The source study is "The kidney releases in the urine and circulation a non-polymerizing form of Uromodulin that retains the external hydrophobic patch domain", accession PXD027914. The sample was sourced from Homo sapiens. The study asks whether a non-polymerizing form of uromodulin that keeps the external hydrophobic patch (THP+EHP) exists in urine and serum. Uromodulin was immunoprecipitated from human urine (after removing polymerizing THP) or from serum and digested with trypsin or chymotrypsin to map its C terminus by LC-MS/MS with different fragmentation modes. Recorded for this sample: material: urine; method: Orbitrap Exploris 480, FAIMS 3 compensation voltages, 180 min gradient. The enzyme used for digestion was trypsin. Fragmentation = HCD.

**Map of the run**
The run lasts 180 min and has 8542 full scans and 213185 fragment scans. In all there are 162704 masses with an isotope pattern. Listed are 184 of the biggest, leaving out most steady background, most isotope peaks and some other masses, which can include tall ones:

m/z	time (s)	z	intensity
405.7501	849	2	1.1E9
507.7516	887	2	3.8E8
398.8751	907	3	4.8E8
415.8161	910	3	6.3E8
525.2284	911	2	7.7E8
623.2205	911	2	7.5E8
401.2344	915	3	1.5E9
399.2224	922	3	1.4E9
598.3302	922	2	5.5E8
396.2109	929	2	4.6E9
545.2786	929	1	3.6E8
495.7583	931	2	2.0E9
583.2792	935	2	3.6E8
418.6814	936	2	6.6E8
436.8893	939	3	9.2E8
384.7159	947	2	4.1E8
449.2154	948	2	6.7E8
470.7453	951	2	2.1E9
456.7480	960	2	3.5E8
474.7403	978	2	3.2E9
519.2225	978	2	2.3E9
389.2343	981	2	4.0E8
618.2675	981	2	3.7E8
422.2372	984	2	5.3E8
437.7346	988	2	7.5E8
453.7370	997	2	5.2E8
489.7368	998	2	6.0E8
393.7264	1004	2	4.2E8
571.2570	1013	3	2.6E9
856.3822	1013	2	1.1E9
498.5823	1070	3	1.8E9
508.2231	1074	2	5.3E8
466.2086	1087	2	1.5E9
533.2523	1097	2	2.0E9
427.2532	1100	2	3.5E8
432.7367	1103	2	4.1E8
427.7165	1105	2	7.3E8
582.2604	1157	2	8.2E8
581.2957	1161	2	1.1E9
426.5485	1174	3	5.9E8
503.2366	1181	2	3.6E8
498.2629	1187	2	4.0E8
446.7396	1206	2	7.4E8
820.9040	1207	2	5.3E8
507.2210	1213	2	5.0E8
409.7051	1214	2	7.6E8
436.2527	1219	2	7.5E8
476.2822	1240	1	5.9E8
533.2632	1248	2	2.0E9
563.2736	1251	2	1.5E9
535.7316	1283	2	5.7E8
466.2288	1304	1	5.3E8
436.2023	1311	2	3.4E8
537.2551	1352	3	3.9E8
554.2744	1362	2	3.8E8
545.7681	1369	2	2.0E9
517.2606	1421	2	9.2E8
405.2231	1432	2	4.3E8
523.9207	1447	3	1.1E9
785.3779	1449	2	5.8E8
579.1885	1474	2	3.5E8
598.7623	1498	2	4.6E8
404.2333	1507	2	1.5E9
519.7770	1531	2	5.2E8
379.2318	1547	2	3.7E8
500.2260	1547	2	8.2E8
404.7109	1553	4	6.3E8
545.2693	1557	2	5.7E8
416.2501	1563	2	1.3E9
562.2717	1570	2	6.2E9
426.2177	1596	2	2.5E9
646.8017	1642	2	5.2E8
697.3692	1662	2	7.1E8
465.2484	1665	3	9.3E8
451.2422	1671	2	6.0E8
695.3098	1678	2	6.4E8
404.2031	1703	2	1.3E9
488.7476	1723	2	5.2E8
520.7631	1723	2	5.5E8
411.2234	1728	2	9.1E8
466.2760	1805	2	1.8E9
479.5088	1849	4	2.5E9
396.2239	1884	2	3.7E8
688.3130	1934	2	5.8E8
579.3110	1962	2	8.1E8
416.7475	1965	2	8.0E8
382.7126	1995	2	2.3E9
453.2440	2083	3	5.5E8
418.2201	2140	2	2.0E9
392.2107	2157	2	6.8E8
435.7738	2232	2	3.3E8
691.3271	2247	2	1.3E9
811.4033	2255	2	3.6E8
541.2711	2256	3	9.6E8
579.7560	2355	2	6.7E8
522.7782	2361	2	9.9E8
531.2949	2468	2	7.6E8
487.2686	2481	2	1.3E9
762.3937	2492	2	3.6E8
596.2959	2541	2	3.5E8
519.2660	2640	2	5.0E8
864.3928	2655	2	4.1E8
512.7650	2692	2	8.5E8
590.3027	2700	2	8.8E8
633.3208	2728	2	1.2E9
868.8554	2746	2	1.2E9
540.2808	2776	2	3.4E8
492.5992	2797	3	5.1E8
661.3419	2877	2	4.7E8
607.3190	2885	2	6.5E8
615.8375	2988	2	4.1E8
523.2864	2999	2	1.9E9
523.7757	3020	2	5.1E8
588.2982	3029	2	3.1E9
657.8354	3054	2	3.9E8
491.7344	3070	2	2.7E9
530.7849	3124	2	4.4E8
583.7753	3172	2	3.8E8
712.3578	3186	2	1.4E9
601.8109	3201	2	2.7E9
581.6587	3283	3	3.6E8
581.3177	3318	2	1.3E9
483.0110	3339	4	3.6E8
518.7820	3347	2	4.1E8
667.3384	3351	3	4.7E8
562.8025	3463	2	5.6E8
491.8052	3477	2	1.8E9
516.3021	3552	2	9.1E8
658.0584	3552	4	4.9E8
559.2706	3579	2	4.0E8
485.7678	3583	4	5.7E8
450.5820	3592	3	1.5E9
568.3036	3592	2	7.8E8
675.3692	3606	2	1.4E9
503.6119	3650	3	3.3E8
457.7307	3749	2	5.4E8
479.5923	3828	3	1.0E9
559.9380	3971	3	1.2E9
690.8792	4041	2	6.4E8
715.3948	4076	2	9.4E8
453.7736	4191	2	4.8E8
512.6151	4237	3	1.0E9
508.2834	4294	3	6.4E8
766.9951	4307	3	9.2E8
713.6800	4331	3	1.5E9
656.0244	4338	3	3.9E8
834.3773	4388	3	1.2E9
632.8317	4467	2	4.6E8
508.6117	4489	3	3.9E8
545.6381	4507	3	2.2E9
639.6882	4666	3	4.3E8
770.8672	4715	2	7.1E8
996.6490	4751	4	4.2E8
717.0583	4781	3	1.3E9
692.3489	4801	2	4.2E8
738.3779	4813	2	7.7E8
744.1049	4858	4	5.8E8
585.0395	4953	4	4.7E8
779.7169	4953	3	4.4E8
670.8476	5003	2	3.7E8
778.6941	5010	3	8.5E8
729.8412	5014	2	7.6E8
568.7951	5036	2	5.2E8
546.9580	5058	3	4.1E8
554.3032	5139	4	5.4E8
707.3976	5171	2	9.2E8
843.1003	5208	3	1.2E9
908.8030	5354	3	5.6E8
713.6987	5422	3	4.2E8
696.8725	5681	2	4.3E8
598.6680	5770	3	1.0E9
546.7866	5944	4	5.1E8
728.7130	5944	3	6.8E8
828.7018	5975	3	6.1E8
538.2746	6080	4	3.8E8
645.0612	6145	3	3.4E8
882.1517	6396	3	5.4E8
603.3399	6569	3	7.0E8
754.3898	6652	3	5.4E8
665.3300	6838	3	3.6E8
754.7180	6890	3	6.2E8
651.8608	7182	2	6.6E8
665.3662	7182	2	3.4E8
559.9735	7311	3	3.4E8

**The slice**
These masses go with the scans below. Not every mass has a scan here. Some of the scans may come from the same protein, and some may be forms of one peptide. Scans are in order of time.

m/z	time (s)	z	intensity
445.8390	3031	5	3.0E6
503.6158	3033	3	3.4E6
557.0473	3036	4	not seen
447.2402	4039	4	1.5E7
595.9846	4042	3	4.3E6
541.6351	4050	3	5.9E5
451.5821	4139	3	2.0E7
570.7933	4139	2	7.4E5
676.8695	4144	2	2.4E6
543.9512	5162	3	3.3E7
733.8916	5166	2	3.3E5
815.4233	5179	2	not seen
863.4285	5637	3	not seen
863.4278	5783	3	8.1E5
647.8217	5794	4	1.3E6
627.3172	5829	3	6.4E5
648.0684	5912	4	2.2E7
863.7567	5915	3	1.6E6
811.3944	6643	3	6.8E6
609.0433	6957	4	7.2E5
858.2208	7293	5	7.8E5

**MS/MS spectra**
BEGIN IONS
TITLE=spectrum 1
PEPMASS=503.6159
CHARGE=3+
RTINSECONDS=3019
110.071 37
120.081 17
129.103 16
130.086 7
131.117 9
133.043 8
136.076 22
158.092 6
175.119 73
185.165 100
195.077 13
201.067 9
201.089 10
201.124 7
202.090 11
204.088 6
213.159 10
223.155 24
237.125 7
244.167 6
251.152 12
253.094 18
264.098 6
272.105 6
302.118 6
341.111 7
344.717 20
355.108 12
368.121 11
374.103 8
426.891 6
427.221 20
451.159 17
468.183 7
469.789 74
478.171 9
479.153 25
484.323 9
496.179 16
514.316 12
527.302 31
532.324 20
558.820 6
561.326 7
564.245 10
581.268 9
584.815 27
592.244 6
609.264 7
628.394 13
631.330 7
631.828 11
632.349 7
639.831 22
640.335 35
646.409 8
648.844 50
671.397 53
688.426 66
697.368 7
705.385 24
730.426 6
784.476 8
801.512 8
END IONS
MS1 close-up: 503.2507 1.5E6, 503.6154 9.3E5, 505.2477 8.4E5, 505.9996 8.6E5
Assignment: VIQDDHIPFLRR [near certain]
From: Glutaminyl-peptide cyclotransferase (QPCT, Q16769)
Assignments:
  185.165 a(2)
  469.789 y(7)++
  175.119 y(1)
  688.426 y(5)
  671.397 y(5)-NH3
  648.844 y(10)++
  110.071 imm. H
  640.335 y(10)-NH3++
  527.302 y(8)++
  584.815 y(9)++
  705.385 y(11)++
  223.155 HI-CO internal
  639.831 y(10)-H2O++
  344.717 y(5)++
  253.094 DH internal
  120.081 imm. F
  496.179 QDDH internal
  251.152 HI internal
  514.316 PFLR internal
  368.121 DDH internal
  213.159 b(2)
  784.476 y(6)-NH3
  801.512 y(6)
  158.092 y(1)-NH3

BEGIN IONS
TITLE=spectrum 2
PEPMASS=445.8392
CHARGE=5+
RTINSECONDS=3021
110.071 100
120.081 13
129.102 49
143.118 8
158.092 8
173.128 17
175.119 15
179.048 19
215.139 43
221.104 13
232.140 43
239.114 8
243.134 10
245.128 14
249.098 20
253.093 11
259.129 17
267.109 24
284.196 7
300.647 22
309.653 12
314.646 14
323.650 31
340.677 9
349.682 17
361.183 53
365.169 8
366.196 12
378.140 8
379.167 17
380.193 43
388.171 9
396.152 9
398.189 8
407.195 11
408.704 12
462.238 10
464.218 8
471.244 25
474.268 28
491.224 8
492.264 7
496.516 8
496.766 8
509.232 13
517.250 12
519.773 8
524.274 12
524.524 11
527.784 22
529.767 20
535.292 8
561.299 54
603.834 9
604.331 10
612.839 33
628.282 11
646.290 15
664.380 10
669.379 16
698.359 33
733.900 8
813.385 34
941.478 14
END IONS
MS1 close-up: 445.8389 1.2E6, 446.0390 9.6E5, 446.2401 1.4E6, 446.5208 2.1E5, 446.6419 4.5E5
Assignment: IEHELHELGLLKDHSLEGR [near certain]
From: Glutaminyl-peptide cyclotransferase (QPCT, Q16769)
Assignments:
  110.071 imm. H
  561.299 y(5)
  361.183 y(3)
  215.139 a(2)
  380.193 b(3)
  232.140 y(2)
  813.385 y(7)
  698.359 y(6)
  612.839 y(11)++
  474.268 y(4)
  471.244 y(8)++
  267.109 EH internal
  527.784 y(9)++
  529.767 b(9)++
  249.098 EH-H2O internal
  349.682 y(6)++
  669.379 y(12)++
  175.119 y(1)
  941.478 y(8)
  509.232 b(4)
  517.250 HELH internal
  253.093 DH internal
  407.195 y(7)++
  243.134 b(2)
  462.238 y(8)-H2O++
  604.331 y(11)-NH3++
  340.677 y(6)-H2O++
  396.152 EHE internal
  603.834 y(11)-H2O++
  158.092 y(1)-NH3
  491.224 b(4)-H2O
  378.140 EHE-H2O internal
  239.114 EH-CO internal
  733.900 y(13)++
  398.189 y(7)-H2O++
  535.292 y(14)+++
  284.196 LGL internal

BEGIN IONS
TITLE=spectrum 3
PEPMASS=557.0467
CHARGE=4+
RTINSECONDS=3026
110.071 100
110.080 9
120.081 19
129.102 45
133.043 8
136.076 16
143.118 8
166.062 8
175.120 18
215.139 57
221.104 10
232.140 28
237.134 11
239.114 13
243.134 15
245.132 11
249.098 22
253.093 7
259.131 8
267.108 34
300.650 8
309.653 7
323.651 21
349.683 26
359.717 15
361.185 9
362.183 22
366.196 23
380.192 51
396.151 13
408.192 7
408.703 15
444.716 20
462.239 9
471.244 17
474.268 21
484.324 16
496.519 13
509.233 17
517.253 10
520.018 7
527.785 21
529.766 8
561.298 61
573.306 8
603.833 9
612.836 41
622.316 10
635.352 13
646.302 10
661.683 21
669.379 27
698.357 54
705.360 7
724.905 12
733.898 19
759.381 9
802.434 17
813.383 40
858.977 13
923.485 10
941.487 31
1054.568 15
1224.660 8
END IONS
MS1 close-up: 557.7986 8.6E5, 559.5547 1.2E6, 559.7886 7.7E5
The same neutral mass as scan 2, at another charge and at about the same time. The peaks in common include that scan's y(6)++, y(7), y(8), y(8)++, y(9)++, y(11)++, y(12)++ and y(13)++.
Assignment: IEHELHELGLLKDHSLEGR [near certain]
From: Glutaminyl-peptide cyclotransferase (QPCT, Q16769)
Assignments:
  110.071 imm. H
  561.298 y(5)
  215.139 a(2)
  698.357 y(6)
  380.192 b(3)
  612.836 y(11)++
  813.383 y(7)
  267.108 EH internal
  941.487 y(8)
  232.140 y(2)
  669.379 y(12)++
  349.683 y(6)++
  249.098 EH-H2O internal
  362.183 b(3)-H2O
  474.268 y(4)
  527.785 y(9)++
  661.683 y(17)+++
  444.716 b(7)++
  733.898 y(13)++
  175.120 y(1)
  802.434 y(14)++
  509.233 b(4)
  471.244 y(8)++
  1054.568 y(9)
  243.134 b(2)
  496.519 y(17)++++
  239.114 EH-CO internal
  396.151 EHE internal
  858.977 y(15)++
  724.905 y(13)-H2O++
  923.485 y(16)++
  517.253 HELH internal
  622.316 b(5)
  462.239 y(8)-H2O++
  603.833 y(11)-H2O++
  361.185 y(3)
  759.381 b(6)
  529.766 b(9)++
  1224.660 y(11)
  253.093 DH internal

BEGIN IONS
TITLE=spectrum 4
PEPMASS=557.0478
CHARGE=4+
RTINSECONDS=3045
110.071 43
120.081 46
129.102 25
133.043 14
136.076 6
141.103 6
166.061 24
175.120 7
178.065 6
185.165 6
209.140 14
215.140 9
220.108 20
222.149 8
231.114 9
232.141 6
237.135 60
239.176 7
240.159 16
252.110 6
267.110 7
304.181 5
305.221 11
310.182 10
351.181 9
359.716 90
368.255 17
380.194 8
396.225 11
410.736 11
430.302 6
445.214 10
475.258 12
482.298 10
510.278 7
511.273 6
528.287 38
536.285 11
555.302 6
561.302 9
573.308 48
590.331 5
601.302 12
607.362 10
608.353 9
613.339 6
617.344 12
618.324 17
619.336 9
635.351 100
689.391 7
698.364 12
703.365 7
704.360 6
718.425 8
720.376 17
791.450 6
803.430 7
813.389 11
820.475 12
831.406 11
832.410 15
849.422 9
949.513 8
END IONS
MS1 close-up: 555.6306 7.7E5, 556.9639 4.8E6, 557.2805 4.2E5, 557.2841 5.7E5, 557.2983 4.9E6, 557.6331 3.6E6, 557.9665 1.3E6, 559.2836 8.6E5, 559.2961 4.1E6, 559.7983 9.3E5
Same neutral mass as scan 2, at another charge and at about the same time. Shared peaks include scan 2's b(3), y(1), y(2), y(5), y(6) and y(7).
Assignment: IEHELHELGLLKDHSLEGR [likely]
From: Glutaminyl-peptide cyclotransferase (QPCT, Q16769), if the peptide is right
Assignments:
  110.071 imm. H
  698.364 y(6)
  813.389 y(7)
  561.302 y(5)
  215.140 a(2)
  380.194 b(3)
  175.120 y(1)
  232.141 y(2)

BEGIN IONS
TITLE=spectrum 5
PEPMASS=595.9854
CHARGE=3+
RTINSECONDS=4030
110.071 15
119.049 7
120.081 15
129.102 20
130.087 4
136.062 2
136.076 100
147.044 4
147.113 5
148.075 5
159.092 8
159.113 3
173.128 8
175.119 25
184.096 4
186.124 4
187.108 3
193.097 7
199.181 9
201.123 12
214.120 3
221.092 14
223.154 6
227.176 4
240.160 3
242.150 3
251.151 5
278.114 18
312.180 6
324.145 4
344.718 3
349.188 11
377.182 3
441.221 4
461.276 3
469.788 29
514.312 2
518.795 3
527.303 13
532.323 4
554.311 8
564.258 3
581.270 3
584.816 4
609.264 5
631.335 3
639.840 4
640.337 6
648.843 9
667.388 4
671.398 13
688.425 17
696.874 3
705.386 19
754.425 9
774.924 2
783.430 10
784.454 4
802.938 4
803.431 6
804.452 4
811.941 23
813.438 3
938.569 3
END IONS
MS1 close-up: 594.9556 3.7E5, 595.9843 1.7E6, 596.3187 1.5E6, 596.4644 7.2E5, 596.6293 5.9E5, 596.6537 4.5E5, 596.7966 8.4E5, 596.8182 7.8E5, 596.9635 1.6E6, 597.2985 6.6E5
Against scan 1, this peptide measures about 277.11 Da heavier. Recurring here: that scan's y(1), y(5), y(5)++, y(7)++, y(8)++, y(9)++, y(10)++ and y(11)++.
Assignment: YGGVIQDDHIPFLRR [near certain]
From: Glutaminyl-peptide cyclotransferase (QPCT, Q16769)
Assignments:
  136.076 imm. Y
  469.788 y(7)++
  175.119 y(1)
  811.941 y(14)++
  705.386 y(11)++
  278.114 b(3)
  688.425 y(5)
  110.071 imm. H
  120.081 imm. F
  221.092 b(2)
  527.303 y(8)++
  671.398 y(5)-NH3
  349.188 a(4)
  783.430 y(13)++
  648.843 y(10)++
  193.097 a(2)
  640.337 y(10)-NH3++
  223.154 HI-CO internal
  803.431 y(14)-NH3++
  251.151 HI internal
  584.816 y(9)++
  639.840 y(10)-H2O++
  802.938 y(14)-H2O++
  696.874 y(11)-NH3++
  344.718 y(5)++
  242.150 IQ internal
  214.120 GGV internal
  461.276 y(7)-NH3++
  938.569 y(7)
  377.182 b(4)
  514.312 PFLR internal
  774.924 y(13)-NH3++

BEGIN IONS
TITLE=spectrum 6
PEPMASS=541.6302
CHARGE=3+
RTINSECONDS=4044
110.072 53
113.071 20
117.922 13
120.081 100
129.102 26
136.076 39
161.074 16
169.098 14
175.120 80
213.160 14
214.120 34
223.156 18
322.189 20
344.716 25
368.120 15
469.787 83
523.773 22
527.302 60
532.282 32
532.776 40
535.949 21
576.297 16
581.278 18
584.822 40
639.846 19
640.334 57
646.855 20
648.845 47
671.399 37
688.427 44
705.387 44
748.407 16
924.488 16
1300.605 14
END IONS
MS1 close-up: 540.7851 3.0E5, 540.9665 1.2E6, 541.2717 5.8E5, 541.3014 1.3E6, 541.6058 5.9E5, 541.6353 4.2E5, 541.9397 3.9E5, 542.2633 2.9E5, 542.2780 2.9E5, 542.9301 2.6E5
Relative to scan 1, this peptide measures about 114.04 Da heavier. Recurring here: scan 1's y(1), y(5), y(5)++, y(7)++, y(8)++, y(9)++, y(10)++ and y(11)++.
Assignment: GGVIQDDHIPFLRR [near certain]
From: Glutaminyl-peptide cyclotransferase (QPCT, Q16769)
Assignments:
  120.081 imm. F
  469.787 y(7)++
  175.120 y(1)
  527.302 y(8)++
  640.334 y(10)-NH3++
  110.072 imm. H
  648.845 y(10)++
  688.427 y(5)
  705.387 y(11)++
  584.822 y(9)++
  671.399 y(5)-NH3
  214.120 b(3)
  344.716 y(5)++
  535.949 parent-NH3+++
  639.846 y(10)-H2O++
  576.297 y(9)-NH3++
  368.120 DDH internal
  213.160 VI internal

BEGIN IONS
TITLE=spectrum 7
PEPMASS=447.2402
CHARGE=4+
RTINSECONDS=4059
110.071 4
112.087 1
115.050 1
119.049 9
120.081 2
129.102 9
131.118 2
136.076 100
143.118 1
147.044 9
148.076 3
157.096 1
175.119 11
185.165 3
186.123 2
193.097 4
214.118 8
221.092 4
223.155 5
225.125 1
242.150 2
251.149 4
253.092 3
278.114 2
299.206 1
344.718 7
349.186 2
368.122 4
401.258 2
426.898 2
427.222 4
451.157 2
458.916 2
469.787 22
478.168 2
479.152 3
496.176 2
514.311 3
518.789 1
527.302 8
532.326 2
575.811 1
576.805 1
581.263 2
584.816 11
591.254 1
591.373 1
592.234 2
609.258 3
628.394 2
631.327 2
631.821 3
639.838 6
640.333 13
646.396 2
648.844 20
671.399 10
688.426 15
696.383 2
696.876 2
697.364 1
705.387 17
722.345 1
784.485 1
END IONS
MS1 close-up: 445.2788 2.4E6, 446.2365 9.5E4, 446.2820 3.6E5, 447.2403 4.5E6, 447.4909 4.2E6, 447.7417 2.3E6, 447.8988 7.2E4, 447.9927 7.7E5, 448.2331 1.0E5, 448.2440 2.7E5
Same neutral mass as scan 5, at another charge and at about the same time. Recurring here: that scan's y(1), y(5), y(5)++, y(7)++, y(8)++, y(9)++, y(10)++ and y(11)++.
Assignment: YGGVIQDDHIPFLRR [near certain]
From: Glutaminyl-peptide cyclotransferase (QPCT, Q16769)
Assignments:
  136.076 imm. Y
  469.787 y(7)++
  648.844 y(10)++
  705.387 y(11)++
  688.426 y(5)
  640.333 y(10)-NH3++
  584.816 y(9)++
  175.119 y(1)
  671.399 y(5)-NH3
  129.102 GV-CO internal
  214.118 GGV internal
  527.302 y(8)++
  344.718 y(5)++
  639.838 y(10)-H2O++
  223.155 HI-CO internal
  221.092 b(2)
  193.097 a(2)
  368.122 DDH internal
  110.071 imm. H
  251.149 HI internal
  253.092 DH internal
  514.311 PFLR internal
  278.114 b(3)
  496.176 QDDH internal
  696.383 y(11)-H2O++
  696.876 y(11)-NH3++
  401.258 y(6)++
  242.150 IQ internal
  120.081 imm. F
  784.485 y(6)-NH3
  112.087 imm. R-NH3
  575.811 y(9)-H2O++
  115.050 GG internal
  518.789 y(8)-NH3++
  157.096 GV internal
  591.373 y(4)

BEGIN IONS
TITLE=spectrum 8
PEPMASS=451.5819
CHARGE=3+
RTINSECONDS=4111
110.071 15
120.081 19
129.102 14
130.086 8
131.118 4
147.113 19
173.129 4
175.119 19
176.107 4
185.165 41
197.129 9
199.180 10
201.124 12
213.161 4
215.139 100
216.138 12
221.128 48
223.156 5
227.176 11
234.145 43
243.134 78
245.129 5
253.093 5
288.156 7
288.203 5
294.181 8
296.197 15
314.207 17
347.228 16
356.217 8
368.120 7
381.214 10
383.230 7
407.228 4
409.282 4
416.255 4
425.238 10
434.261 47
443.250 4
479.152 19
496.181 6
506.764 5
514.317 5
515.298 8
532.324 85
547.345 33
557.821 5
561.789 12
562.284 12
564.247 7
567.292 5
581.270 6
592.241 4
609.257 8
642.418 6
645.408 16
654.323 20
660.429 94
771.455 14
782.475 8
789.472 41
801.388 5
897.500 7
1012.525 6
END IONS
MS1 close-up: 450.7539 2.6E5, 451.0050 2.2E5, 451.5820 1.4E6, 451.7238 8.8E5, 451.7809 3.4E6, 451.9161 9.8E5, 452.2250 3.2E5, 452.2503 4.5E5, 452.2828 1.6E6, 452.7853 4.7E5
Compared with scan 1, the neutral mass is about 156.10 Da lighter. Recurring here: scan 1's b(2) and y(1). Shifted by that mass, divided by the ion's charge: that scan's y(5) to 532.324 (y(4) here), y(6) to 645.408 (y(5) here), y(9)++ to 506.764 (y(8)++ here).
Assignment: VIQDDHIPFLR [near certain]
From: Glutaminyl-peptide cyclotransferase (QPCT, Q16769)
Assignments:
  532.324 y(4)
  185.165 a(2)
  120.081 imm. F
  175.119 y(1)
  645.408 y(5)
  110.071 imm. H
  562.284 y(9)-NH3++
  561.789 y(9)-H2O++
  515.298 y(4)-NH3
  782.475 y(6)
  368.120 DDH internal
  897.500 y(7)
  383.230 y(6)-NH3++
  496.181 QDDH internal
  1012.525 y(8)
  288.203 y(2)
  506.764 y(8)++
  514.317 y(4)-H2O
  213.161 b(2)

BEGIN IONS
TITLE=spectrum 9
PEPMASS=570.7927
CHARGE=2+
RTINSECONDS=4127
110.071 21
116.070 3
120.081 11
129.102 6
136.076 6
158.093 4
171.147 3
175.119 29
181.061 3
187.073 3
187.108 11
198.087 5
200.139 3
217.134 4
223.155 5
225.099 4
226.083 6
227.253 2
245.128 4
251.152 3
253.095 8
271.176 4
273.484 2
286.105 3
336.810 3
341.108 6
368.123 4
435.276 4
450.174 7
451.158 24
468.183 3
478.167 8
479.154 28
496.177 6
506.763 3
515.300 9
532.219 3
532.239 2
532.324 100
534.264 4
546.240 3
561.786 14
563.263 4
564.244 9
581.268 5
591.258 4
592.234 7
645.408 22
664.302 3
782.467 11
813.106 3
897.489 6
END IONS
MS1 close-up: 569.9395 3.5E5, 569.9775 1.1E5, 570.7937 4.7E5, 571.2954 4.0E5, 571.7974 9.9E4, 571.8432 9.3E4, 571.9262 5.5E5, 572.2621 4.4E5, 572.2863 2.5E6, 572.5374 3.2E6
Against scan 8, this peptide measures about 212.15 Da lighter. The two peak together, so the shorter may have broken off the longer in the ion source. Recurring here: scan 8's y(1), y(4), y(5), y(6), y(7) and y(8)++.
Assignment: QDDHIPFLR [near certain]
From: Glutaminyl-peptide cyclotransferase (QPCT, Q16769)
Assignments:
  532.324 y(4)
  175.119 y(1)
  479.154 b(4)-NH3
  645.408 y(5)
  110.071 imm. H
  561.786 parent-H2O++
  120.081 imm. F
  782.467 y(6)
  515.300 y(4)-NH3
  478.167 b(4)-H2O
  253.095 DH internal
  592.234 b(5)-NH3
  496.177 b(4)
  226.083 b(2)-H2O
  897.489 y(7)
  341.108 b(3)-H2O
  223.155 HI-CO internal
  245.128 PF internal
  158.093 y(1)-NH3
  225.099 DH-CO internal
  217.134 PF-CO internal
  271.176 y(2)-NH3
  435.276 y(3)
  368.123 DDH internal
  468.183 a(4)
  251.152 HI internal
  506.763 y(8)++

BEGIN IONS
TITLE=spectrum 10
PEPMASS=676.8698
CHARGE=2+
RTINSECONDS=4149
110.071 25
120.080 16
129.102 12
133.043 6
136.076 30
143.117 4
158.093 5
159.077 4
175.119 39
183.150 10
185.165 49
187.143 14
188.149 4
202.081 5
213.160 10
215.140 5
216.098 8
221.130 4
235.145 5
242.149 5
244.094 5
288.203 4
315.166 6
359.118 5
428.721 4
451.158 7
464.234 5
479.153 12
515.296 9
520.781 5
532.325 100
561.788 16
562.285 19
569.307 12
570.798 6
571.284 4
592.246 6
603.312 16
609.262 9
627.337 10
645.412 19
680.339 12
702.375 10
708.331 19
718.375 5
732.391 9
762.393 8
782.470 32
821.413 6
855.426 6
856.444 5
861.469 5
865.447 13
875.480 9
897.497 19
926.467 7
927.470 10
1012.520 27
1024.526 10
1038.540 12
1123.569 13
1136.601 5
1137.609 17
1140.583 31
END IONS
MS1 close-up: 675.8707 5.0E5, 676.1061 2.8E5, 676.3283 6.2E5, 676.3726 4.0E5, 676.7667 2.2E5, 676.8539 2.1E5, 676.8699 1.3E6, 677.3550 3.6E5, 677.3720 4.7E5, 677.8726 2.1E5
The same neutral mass as scan 8, in a different charge state. Recurring here: scan 8's b(2), y(1), y(2), y(4), y(5), y(6), y(7) and y(8).
Assignment: VIQDDHIPFLR [near certain]
From: Glutaminyl-peptide cyclotransferase (QPCT, Q16769)
Assignments:
  532.325 y(4)
  185.165 a(2)
  175.119 y(1)
  782.470 y(6)
  1140.583 y(9)
  1012.520 y(8)
  110.071 imm. H
  562.285 y(9)-NH3++
  708.331 b(6)
  897.497 y(7)
  645.412 y(5)
  561.788 y(9)-H2O++
  120.080 imm. F
  1123.569 y(9)-NH3
  680.339 a(6)
  213.160 b(2)
  627.337 y(10)++
  515.296 y(4)-NH3
  216.098 QD-CO internal
  570.798 y(9)++
  821.413 b(7)
  158.093 y(1)-NH3
  244.094 QD internal
  359.118 QDD internal
  242.149 IQ internal
  288.203 y(2)

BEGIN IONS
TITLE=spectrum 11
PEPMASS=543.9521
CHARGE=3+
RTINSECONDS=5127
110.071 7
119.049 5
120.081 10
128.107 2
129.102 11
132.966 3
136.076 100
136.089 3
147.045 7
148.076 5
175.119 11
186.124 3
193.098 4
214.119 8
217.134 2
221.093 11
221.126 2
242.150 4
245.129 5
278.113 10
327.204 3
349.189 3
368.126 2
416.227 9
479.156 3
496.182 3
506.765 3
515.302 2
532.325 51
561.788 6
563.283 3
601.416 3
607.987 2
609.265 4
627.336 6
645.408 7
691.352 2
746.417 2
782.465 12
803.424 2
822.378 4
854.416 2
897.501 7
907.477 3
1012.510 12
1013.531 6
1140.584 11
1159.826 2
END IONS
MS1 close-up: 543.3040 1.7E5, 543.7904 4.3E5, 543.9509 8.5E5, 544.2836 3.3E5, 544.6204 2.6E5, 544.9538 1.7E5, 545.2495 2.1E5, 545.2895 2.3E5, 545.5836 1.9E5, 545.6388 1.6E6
Relative to scan 7, this peptide measures about 156.10 Da lighter. Recurring here: that scan's b(2), b(3) and y(1). Shifted by that mass, divided by the ion's charge: scan 7's y(5) to 532.325 (y(4) here), y(9)++ to 506.765 (y(8)++ here), y(11)++ to 627.336 (y(10)++ here).
Assignment: YGGVIQDDHIPFLR [near certain]
From: Glutaminyl-peptide cyclotransferase (QPCT, Q16769)
Assignments:
  136.076 imm. Y
  532.325 y(4)
  782.465 y(6)
  1012.510 y(8)
  175.119 y(1)
  221.093 b(2)
  1140.584 y(9)
  278.113 b(3)
  120.081 imm. F
  214.119 GGV internal
  897.501 y(7)
  645.408 y(5)
  110.071 imm. H
  561.788 y(9)-H2O++
  627.336 y(10)++
  245.129 PF internal
  193.098 a(2)
  242.150 IQ internal
  136.089 y(2)-NH3++
  496.182 QDDH internal
  506.765 y(8)++
  327.204 GGVI internal
  515.302 y(4)-NH3
  217.134 PF-CO internal

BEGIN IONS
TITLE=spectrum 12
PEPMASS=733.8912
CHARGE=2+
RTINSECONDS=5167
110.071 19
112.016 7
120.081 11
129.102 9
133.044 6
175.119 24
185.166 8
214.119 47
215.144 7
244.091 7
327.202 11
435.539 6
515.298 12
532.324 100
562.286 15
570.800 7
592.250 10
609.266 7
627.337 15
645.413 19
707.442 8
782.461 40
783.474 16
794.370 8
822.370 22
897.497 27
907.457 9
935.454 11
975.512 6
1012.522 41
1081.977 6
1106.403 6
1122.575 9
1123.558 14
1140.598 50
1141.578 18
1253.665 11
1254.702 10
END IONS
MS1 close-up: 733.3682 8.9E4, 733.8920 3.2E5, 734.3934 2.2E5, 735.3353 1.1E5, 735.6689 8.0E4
Compared with scan 10, the neutral mass is about 114.04 Da heavier. The peaks in common include that scan's y(4), y(5), y(6), y(7), y(8), y(9), y(9)++ and y(10)++. Moved by the same mass: that scan's b(2) to 327.202 (b(4) here), b(6) to 822.370 (b(8) here), b(7) to 935.454 (b(9) here).
Assignment: GGVIQDDHIPFLR [near certain]
From: Glutaminyl-peptide cyclotransferase (QPCT, Q16769)
Assignments:
  532.324 y(4)
  1140.598 y(9)
  214.119 b(3)
  1012.522 y(8)
  782.461 y(6)
  897.497 y(7)
  175.119 y(1)
  822.370 b(8)
  110.071 imm. H
  645.413 y(5)
  627.337 y(10)++
  562.286 y(9)-NH3++
  1123.558 y(9)-NH3
  515.298 y(4)-NH3
  327.202 b(4)
  120.081 imm. F
  935.454 b(9)
  1253.665 y(10)
  1122.575 y(9)-H2O
  570.800 y(9)++
  244.091 QD internal

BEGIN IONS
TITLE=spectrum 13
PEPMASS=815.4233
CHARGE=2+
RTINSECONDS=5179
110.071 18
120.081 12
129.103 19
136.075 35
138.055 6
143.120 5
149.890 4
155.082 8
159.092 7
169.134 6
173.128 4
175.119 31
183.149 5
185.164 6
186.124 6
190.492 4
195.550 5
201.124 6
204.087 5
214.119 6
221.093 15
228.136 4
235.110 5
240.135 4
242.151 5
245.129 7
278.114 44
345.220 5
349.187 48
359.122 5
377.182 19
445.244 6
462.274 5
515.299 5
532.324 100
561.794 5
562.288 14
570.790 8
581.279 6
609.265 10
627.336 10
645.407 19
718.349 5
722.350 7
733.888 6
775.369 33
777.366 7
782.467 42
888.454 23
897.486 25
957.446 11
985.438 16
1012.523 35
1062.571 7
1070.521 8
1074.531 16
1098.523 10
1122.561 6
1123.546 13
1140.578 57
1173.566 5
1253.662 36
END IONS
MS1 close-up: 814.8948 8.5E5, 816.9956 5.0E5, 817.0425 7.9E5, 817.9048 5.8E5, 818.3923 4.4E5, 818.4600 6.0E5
The same neutral mass as scan 11, at another charge. The peaks in common include that scan's y(1), y(4), y(5), y(6), y(7), y(8), y(9) and y(10)++.
Assignment: YGGVIQDDHIPFLR [near certain]
From: Glutaminyl-peptide cyclotransferase (QPCT, Q16769)
Assignments:
  532.324 y(4)
  1140.578 y(9)
  349.187 a(4)
  278.114 b(3)
  782.467 y(6)
  1253.662 y(10)
  1012.523 y(8)
  136.075 imm. Y
  175.119 y(1)
  897.486 y(7)
  377.182 b(4)
  645.407 y(5)
  110.071 imm. H
  985.438 b(9)
  221.093 b(2)
  1123.546 y(9)-NH3
  120.081 imm. F
  957.446 a(9)
  1098.523 b(10)
  627.336 y(10)++
  1070.521 a(10)
  570.790 y(9)++
  245.129 PF internal
  733.888 y(13)++
  1122.561 y(9)-H2O
  214.119 GGV internal
  561.794 y(9)-H2O++
  242.151 IQ internal
  359.122 QDD internal
  515.299 y(4)-NH3

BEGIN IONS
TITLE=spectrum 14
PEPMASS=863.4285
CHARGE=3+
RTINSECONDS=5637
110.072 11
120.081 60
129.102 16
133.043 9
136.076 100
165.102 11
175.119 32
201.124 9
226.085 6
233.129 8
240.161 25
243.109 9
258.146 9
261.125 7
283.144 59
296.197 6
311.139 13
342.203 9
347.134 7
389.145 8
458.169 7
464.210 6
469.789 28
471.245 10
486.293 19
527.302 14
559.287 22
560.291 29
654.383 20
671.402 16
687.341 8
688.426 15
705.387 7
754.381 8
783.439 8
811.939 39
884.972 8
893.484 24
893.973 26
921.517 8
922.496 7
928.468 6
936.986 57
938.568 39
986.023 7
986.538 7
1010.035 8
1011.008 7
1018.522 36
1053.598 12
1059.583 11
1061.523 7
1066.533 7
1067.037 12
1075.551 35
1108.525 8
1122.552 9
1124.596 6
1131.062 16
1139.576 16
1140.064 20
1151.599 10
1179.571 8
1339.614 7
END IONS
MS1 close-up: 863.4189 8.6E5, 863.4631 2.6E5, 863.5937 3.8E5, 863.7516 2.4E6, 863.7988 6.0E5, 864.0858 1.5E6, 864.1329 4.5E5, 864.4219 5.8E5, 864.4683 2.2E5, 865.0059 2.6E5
Relative to scan 5, the neutral mass is about 802.33 Da heavier. Recurring here: that scan's y(1), y(5), y(7), y(7)++, y(8)++, y(11)++, y(13)++ and y(14)++.
Assignment: YFQNYSYGGVIQDDHIPFLRR [near certain]
From: Glutaminyl-peptide cyclotransferase (QPCT, Q16769)
Assignments:
  136.076 imm. Y
  120.081 imm. F
  283.144 a(2)
  936.986 y(16)++
  938.568 y(7)
  811.939 y(14)++
  1018.522 y(17)++
  1075.551 y(18)++
  175.119 y(1)
  469.789 y(7)++
  893.484 y(15)++
  1139.576 y(19)++
  1131.062 y(19)-NH3++
  671.402 y(5)-NH3
  688.426 y(5)
  527.302 y(8)++
  311.139 b(2)
  1067.037 y(18)-NH3++
  1053.598 y(8)
  110.072 imm. H
  1151.599 y(9)-NH3
  243.109 QN internal
  783.439 y(13)++
  1066.533 y(18)-H2O++
  705.387 y(11)++
  928.468 y(16)-NH3++

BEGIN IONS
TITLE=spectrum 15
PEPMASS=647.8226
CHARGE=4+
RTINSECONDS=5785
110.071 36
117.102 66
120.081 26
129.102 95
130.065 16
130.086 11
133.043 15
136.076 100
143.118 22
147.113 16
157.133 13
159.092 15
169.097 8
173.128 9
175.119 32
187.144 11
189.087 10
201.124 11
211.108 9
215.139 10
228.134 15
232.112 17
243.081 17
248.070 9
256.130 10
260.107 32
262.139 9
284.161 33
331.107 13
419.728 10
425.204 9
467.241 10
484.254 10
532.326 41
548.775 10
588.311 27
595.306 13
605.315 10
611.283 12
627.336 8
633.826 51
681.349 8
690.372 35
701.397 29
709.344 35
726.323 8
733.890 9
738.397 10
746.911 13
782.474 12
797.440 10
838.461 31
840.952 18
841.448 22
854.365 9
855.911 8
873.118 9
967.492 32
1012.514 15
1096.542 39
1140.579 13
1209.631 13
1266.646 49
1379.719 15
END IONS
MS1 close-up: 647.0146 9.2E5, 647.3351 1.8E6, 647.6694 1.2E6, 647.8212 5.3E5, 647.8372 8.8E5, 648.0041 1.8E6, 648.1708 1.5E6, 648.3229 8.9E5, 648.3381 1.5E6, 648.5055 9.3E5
Against scan 11, this peptide measures about 958.43 Da heavier. Shared peaks include scan 11's y(1), y(4), y(6), y(8), y(9) and y(10)++.
Assignment: RYFQNYSYGGVIQDDHIPFLR [near certain]
From: Glutaminyl-peptide cyclotransferase (QPCT, Q16769)
Assignments:
  136.076 imm. Y
  532.326 y(4)
  110.071 imm. H
  709.344 b(5)
  175.119 y(1)
  120.081 imm. F
  1012.514 y(8)
  595.306 b(4)
  1140.579 y(9)
  782.474 y(6)
  467.241 b(3)
  733.890 y(13)++
  627.336 y(10)++
  681.349 a(5)

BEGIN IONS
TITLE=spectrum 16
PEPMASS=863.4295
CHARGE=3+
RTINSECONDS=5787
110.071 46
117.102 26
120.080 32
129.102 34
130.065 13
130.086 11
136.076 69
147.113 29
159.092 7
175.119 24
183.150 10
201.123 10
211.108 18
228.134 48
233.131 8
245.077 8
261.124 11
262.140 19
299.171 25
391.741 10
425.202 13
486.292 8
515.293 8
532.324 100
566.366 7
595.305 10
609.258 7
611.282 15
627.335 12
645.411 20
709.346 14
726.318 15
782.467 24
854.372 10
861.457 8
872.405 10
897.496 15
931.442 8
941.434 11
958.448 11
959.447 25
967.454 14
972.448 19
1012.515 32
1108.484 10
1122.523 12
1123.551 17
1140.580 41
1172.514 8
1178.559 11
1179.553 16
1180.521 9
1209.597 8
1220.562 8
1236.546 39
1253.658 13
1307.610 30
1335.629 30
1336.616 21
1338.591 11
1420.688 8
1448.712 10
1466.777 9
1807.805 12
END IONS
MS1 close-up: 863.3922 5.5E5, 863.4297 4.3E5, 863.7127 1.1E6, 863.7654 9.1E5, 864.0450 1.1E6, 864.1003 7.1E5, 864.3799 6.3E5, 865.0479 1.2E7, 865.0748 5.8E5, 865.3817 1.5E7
The same neutral mass as scan 15, at another charge and at about the same time. Shared peaks include that scan's b(4), b(5), y(1), y(4), y(6), y(8), y(9) and y(10)++.
Assignment: RYFQNYSYGGVIQDDHIPFLR [near certain]
From: Glutaminyl-peptide cyclotransferase (QPCT, Q16769)
Assignments:
  532.324 y(4)
  136.076 imm. Y
  110.071 imm. H
  1140.580 y(9)
  1236.546 b(10)
  120.080 imm. F
  1012.515 y(8)
  1335.629 b(11)
  959.447 b(7)
  782.467 y(6)
  175.119 y(1)
  645.411 y(5)
  972.448 b(16)++
  1123.551 y(9)-NH3
  897.496 y(7)
  709.346 b(5)
  1253.658 y(10)
  627.335 y(10)++
  941.434 b(7)-H2O
  595.305 b(4)
  391.741 y(6)++
  872.405 b(6)
  1448.712 b(12)
  1466.777 y(13)
  515.293 y(4)-NH3
  931.442 a(7)

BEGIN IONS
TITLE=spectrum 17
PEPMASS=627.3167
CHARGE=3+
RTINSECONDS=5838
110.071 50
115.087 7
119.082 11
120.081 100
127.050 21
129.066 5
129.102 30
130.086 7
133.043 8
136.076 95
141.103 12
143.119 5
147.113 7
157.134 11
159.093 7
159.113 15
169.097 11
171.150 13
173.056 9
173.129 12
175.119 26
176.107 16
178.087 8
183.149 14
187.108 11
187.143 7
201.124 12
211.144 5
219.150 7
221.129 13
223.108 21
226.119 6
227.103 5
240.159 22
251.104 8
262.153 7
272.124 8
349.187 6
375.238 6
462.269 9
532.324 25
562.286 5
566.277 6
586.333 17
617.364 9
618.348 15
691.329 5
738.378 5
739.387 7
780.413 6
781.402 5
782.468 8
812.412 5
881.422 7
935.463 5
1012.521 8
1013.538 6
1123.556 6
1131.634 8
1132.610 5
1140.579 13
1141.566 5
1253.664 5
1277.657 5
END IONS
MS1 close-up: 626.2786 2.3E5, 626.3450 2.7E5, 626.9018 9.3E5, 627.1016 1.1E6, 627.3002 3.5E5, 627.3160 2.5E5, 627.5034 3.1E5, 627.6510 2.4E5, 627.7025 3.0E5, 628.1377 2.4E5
Relative to scan 11, this peptide measures about 250.09 Da heavier. Shared peaks include that scan's y(1), y(4), y(6), y(8) and y(9).
Assignment: YSYGGVIQDDHIPFLR [very likely]
From: Glutaminyl-peptide cyclotransferase (QPCT, Q16769)
Assignments:
  120.081 imm. F
  136.076 imm. Y
  110.071 imm. H
  175.119 y(1)
  532.324 y(4)
  223.108 a(2)
  183.149 IP-CO internal
  1140.579 y(9)
  782.468 y(6)
  1012.521 y(8)
  251.104 b(2)
  1123.556 y(9)-NH3
  1253.664 y(10)
  211.144 IP internal

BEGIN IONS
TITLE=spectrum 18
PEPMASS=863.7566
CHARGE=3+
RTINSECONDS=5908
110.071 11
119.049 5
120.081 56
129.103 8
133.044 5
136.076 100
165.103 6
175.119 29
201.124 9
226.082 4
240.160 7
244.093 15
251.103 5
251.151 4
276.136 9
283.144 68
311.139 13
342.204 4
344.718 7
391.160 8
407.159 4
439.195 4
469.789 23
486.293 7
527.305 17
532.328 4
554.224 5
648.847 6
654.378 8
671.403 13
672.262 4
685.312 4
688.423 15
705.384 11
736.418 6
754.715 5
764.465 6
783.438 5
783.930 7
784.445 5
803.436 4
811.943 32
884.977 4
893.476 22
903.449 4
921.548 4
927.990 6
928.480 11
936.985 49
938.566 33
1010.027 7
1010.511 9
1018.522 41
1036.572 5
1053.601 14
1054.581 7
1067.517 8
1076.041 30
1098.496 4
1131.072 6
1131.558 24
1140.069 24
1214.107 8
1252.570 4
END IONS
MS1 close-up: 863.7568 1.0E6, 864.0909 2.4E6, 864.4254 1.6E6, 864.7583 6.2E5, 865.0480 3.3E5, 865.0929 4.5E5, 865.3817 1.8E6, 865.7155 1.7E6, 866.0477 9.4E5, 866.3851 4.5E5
Relative to scan 14, this peptide measures about 0.98 Da heavier. The peaks in common include that scan's y(8), y(8)++, y(11)++, y(13)++, y(14)++, y(15)++, y(16)++ and y(17)++. Shifted by that mass, divided by the ion's charge: scan 14's y(18)++ to 1076.041, y(19)++ to 1140.069.
Assignment: YFQN[Deamidated]YSYGGVIQDDHIPFLRR [near certain]
From: Glutaminyl-peptide cyclotransferase (QPCT, Q16769)
Assignments:
  136.076 imm. Y
  283.144 a(2)
  120.081 imm. F
  936.985 y(16)++
  1018.522 y(17)++
  938.566 y(7)
  811.943 y(14)++
  1076.041 y(18)++
  175.119 y(1)
  1140.069 y(19)++
  1131.558 y(19)-NH3++
  469.789 y(7)++
  893.476 y(15)++
  527.305 y(8)++
  244.093 QN[Deamidated] internal
  688.423 y(5)
  1053.601 y(8)
  311.139 b(2)
  671.403 y(5)-NH3
  928.480 y(16)-NH3++
  110.071 imm. H
  705.384 y(11)++
  276.136 FQ internal
  391.160 FQN[Deamidated] internal
  1067.517 y(18)-NH3++
  1010.027 y(17)-NH3++
  344.718 y(5)++
  1131.072 y(19)-H2O++
  927.990 y(16)-H2O++
  648.847 y(10)++
  251.103 YS internal
  783.438 y(13)++
  554.224 b(4)
  1036.572 y(8)-NH3
  803.436 y(14)-NH3++
  884.977 y(15)-NH3++
  251.151 HI internal
  439.195 b(3)
  407.159 QN[Deamidated]Y internal
  921.548 y(7)-NH3

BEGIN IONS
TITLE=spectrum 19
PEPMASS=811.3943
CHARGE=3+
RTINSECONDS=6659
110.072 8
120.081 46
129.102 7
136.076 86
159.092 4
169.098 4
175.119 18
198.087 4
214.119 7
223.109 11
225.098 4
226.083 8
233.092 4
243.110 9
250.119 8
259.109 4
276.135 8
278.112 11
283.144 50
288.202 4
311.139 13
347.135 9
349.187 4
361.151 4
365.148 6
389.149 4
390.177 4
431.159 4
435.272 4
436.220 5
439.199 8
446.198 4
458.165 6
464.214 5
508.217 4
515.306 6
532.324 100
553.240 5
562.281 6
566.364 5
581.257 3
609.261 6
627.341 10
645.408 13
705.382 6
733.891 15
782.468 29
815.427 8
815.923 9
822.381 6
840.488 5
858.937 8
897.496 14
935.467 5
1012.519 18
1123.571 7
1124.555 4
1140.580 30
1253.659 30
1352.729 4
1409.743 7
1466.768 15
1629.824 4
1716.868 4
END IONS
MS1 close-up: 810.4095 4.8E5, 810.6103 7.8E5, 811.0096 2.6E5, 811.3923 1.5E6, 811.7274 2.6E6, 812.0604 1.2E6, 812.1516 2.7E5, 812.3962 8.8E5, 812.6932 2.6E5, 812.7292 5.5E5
Compared with scan 15, the neutral mass is about 156.10 Da lighter. Recurring here: that scan's y(1), y(4), y(6), y(8), y(9), y(10)++ and y(13)++. Shifted by that mass: scan 15's b(3) to 311.139 (b(2) here), b(4) to 439.199 (b(3) here), b(5) to 553.240 (b(4) here).
Assignment: YFQNYSYGGVIQDDHIPFLR [near certain]
From: Glutaminyl-peptide cyclotransferase (QPCT, Q16769)
Assignments:
  532.324 y(4)
  136.076 imm. Y
  283.144 a(2)
  120.081 imm. F
  1140.580 y(9)
  1253.659 y(10)
  782.468 y(6)
  1012.519 y(8)
  175.119 y(1)
  733.891 y(13)++
  1466.768 y(13)
  897.496 y(7)
  311.139 b(2)
  645.408 y(5)
  278.112 NY internal
  627.341 y(10)++
  243.110 QN internal
  815.923 y(14)++ 13C
  347.135 NYS-H2O internal
  858.937 y(15)++
  250.119 NY-CO internal
  815.427 y(14)++
  276.135 FQ internal
  110.072 imm. H
  439.199 b(3)
  214.119 GGV internal
  1409.743 y(12)
  365.148 NYS internal
  705.382 y(12)++
  562.281 y(9)-NH3++
  553.240 b(4)
  288.202 y(2)
  390.177 FQN internal
  1629.824 y(14)
  435.272 y(3)
  1716.868 y(15)
  1352.729 y(11)

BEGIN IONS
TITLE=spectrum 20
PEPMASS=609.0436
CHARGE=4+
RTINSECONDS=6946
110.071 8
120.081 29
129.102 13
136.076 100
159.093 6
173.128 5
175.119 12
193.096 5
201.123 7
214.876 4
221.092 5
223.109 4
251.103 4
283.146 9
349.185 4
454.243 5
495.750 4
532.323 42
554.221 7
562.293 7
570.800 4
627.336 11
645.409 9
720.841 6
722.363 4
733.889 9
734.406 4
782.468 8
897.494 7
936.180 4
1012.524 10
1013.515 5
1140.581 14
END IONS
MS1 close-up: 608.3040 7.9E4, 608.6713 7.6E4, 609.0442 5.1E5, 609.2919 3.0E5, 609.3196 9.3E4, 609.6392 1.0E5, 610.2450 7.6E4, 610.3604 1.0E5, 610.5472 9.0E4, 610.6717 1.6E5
Compared with scan 19, this peptide measures about 0.98 Da heavier. Recurring here: scan 19's y(4), y(5), y(6), y(7), y(8), y(9), y(10)++ and y(13)++. Shifted by that mass: that scan's b(4) to 554.221.
Assignment: YFQN[Deamidated]YSYGGVIQDDHIPFLR [likely]; alternatively YFQ[Deamidated]NYSYGGVIQDDHIPFLR [long shot]
From: Glutaminyl-peptide cyclotransferase (QPCT, Q16769)
Assignments, assuming the first:
  136.076 imm. Y
  532.323 y(4)
  120.081 imm. F
  1140.581 y(9)
  175.119 y(1)
  627.336 y(10)++
  1012.524 y(8)
  283.146 a(2)
  645.409 y(5)
  733.889 y(13)++
  110.071 imm. H
  782.468 y(6)
  554.221 b(4)
  897.494 y(7)
  193.096 YG-CO internal
  221.092 YG internal
  251.103 YS internal
  223.109 YS-CO internal

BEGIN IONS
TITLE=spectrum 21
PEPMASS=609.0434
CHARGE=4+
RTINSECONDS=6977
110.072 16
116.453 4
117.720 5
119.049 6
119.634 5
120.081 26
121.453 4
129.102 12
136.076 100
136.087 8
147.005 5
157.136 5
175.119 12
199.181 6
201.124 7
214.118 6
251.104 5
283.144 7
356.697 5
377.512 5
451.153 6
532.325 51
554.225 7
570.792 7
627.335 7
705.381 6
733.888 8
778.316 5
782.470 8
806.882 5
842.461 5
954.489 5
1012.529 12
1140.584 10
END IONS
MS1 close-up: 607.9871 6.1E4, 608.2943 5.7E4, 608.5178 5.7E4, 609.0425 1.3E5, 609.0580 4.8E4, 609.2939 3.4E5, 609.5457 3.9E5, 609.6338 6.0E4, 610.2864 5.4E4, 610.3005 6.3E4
Compared with scan 19, the neutral mass is about 0.98 Da heavier. Shared peaks include that scan's y(1), y(4), y(6), y(8), y(9), y(10)++, y(12)++ and y(13)++. Moved by the same mass: scan 19's b(4) to 554.225.
Assignment: YFQN[Deamidated]YSYGGVIQDDHIPFLR [likely]; alternatively YFQ[Deamidated]NYSYGGVIQDDHIPFLR [long shot]
From: Glutaminyl-peptide cyclotransferase (QPCT, Q16769)
Assignments, assuming the first:
  136.076 imm. Y
  532.325 y(4)
  120.081 imm. F
  110.072 imm. H
  1012.529 y(8)
  175.119 y(1)
  1140.584 y(9)
  782.470 y(6)
  733.888 y(13)++
  627.335 y(10)++
  283.144 a(2)
  570.792 y(9)++
  554.225 b(4)
  705.381 y(12)++
  214.118 GGV internal
  251.104 YS internal

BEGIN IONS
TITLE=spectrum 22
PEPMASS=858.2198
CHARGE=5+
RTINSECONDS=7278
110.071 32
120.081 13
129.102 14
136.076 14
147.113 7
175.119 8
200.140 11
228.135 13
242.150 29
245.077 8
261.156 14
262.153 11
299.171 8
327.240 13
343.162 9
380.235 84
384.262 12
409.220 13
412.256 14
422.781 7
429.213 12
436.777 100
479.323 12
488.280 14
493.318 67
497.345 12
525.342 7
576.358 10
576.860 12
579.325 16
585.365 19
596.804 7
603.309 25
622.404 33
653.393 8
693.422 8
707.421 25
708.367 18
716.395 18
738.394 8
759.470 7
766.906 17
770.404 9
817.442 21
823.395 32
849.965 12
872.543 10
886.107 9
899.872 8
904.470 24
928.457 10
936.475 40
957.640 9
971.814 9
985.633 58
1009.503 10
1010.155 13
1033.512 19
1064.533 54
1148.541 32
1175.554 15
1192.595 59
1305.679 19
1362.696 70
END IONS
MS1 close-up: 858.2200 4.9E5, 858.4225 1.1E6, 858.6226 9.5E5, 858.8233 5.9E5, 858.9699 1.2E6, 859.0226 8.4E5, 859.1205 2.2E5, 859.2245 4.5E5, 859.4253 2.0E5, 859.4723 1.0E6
Assignment: RGVPVLHLIPSPFPEVWHTM[Oxidation]DDNEENLDESTIDNLNK [very likely]
From: Glutaminyl-peptide cyclotransferase (QPCT, Q16769)
Assignments:
  436.777 b(8)++
  380.235 b(7)++
  493.318 b(9)++
  985.633 b(9)
  622.404 b(6)
  1148.541 y(10)
  110.071 imm. H
  603.309 y(5)
  707.421 b(13)++
  904.470 y(8)
  817.442 y(7)
  585.365 b(11)++
  1033.512 y(9)
  716.395 y(6)
  488.280 y(4)
  261.156 y(2)
  129.102 y(1)-H2O
  409.220 y(7)++
  228.135 NL internal
  120.081 imm. F
  576.860 b(11)-H2O++ 13C
  429.213 PSPF internal
  200.140 NL-CO internal
  928.457 b(24)+++
  576.358 b(11)-H2O++
  1009.503 b(26)+++
  872.543 b(8)
  343.162 NLD internal
  957.640 a(9)
  245.077 DE internal
  147.113 y(1)
  759.470 b(7)
Likely interfering peptide: LAGLGLQQLDEGLFSR (2+, m/z 858.97): y(1) 175.119, b(3) 242.150, y(2) 262.153, b(5) 412.256, b(6) 525.342, y(5) 579.325, b(7) 653.393, y(6) 708.367, y(7) 823.395, y(8) 936.475, y(9) 1064.533, y(10) 1192.595, y(11) 1305.679, y(12) 1362.696

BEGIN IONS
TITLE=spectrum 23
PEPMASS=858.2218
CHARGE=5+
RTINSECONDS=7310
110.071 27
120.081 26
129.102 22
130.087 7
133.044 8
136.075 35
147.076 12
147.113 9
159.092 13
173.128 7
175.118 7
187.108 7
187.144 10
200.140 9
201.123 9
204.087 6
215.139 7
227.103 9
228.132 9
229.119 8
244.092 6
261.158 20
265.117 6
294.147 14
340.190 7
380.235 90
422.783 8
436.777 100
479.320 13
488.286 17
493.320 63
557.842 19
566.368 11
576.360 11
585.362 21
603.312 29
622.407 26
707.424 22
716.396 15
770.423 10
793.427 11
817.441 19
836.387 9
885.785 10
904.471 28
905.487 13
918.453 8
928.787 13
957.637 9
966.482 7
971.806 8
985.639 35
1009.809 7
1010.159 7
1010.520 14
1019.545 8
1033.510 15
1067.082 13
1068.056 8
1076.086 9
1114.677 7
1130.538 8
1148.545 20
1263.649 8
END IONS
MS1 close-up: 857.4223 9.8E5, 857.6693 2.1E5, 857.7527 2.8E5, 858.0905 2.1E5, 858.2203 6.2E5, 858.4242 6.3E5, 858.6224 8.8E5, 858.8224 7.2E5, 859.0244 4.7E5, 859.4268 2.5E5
The same precursor as scan 22. Recurring here: scan 22's y(2), y(4), y(5), y(6), y(7), y(8), y(9) and y(10).
Assignment: RGVPVLHLIPSPFPEVWHTM[Oxidation]DDNEENLDESTIDNLNK [very likely]
From: Glutaminyl-peptide cyclotransferase (QPCT, Q16769)
Assignments:
  436.777 b(8)++
  380.235 b(7)++
  493.320 b(9)++
  985.639 b(9)
  603.312 y(5)
  904.471 y(8)
  110.071 imm. H
  120.081 imm. F
  622.407 b(6)
  707.424 b(13)++
  129.102 y(1)-H2O
  585.362 b(11)++
  1148.545 y(10)
  261.158 y(2)
  817.441 y(7)
  488.286 y(4)
  716.396 y(6)
  1033.510 y(9)
  159.092 imm. W
  576.360 b(11)-H2O++
  187.144 TI-CO internal
  957.637 a(9)
  201.123 EV-CO internal
  227.103 PE internal
  147.113 y(1)
  1130.538 y(10)-H2O
  229.119 EV internal
  130.087 y(1)-NH3
  215.139 TI internal
  244.092 NE internal

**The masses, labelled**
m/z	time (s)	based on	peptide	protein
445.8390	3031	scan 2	IEHELHELGLLKDHSLEGR	QPCT
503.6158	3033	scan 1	VIQDDHIPFLRR	QPCT
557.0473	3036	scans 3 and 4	IEHELHELGLLKDHSLEGR	QPCT
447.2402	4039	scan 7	YGGVIQDDHIPFLRR	QPCT
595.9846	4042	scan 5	YGGVIQDDHIPFLRR	QPCT
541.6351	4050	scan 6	GGVIQDDHIPFLRR	QPCT
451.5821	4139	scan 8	VIQDDHIPFLR	QPCT
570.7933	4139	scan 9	QDDHIPFLR	QPCT
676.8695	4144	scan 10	VIQDDHIPFLR	QPCT
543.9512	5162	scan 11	YGGVIQDDHIPFLR	QPCT
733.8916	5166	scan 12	GGVIQDDHIPFLR	QPCT
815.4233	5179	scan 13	YGGVIQDDHIPFLR	QPCT
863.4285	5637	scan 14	YFQNYSYGGVIQDDHIPFLRR	QPCT
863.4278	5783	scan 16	RYFQNYSYGGVIQDDHIPFLR	QPCT
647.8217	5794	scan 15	RYFQNYSYGGVIQDDHIPFLR	QPCT
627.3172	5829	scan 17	YSYGGVIQDDHIPFLR	QPCT
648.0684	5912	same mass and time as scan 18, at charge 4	YFQN[Deamidated]YSYGGVIQDDHIPFLRR	QPCT
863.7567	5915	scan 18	YFQN[Deamidated]YSYGGVIQDDHIPFLRR	QPCT
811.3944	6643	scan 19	YFQNYSYGGVIQDDHIPFLR	QPCT
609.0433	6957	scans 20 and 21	YFQN[Deamidated]YSYGGVIQDDHIPFLR (uncertain)	QPCT
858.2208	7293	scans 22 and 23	RGVPVLHLIPSPFPEVWHTM[Oxidation]DDNEENLDESTIDNLNK	QPCT

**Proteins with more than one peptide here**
- Scans 1, 2, 3, 5, 6, 7, 8, 9, 10, 11, 12, 13, 14, 15, 16, 17, 18, 19, 20, 21, 22 and 23: 13 peptides of Glutaminyl-peptide cyclotransferase (QPCT, Q16769). These scans cover residues 274-349 of its 361 residues. Scan 4 may belong here too.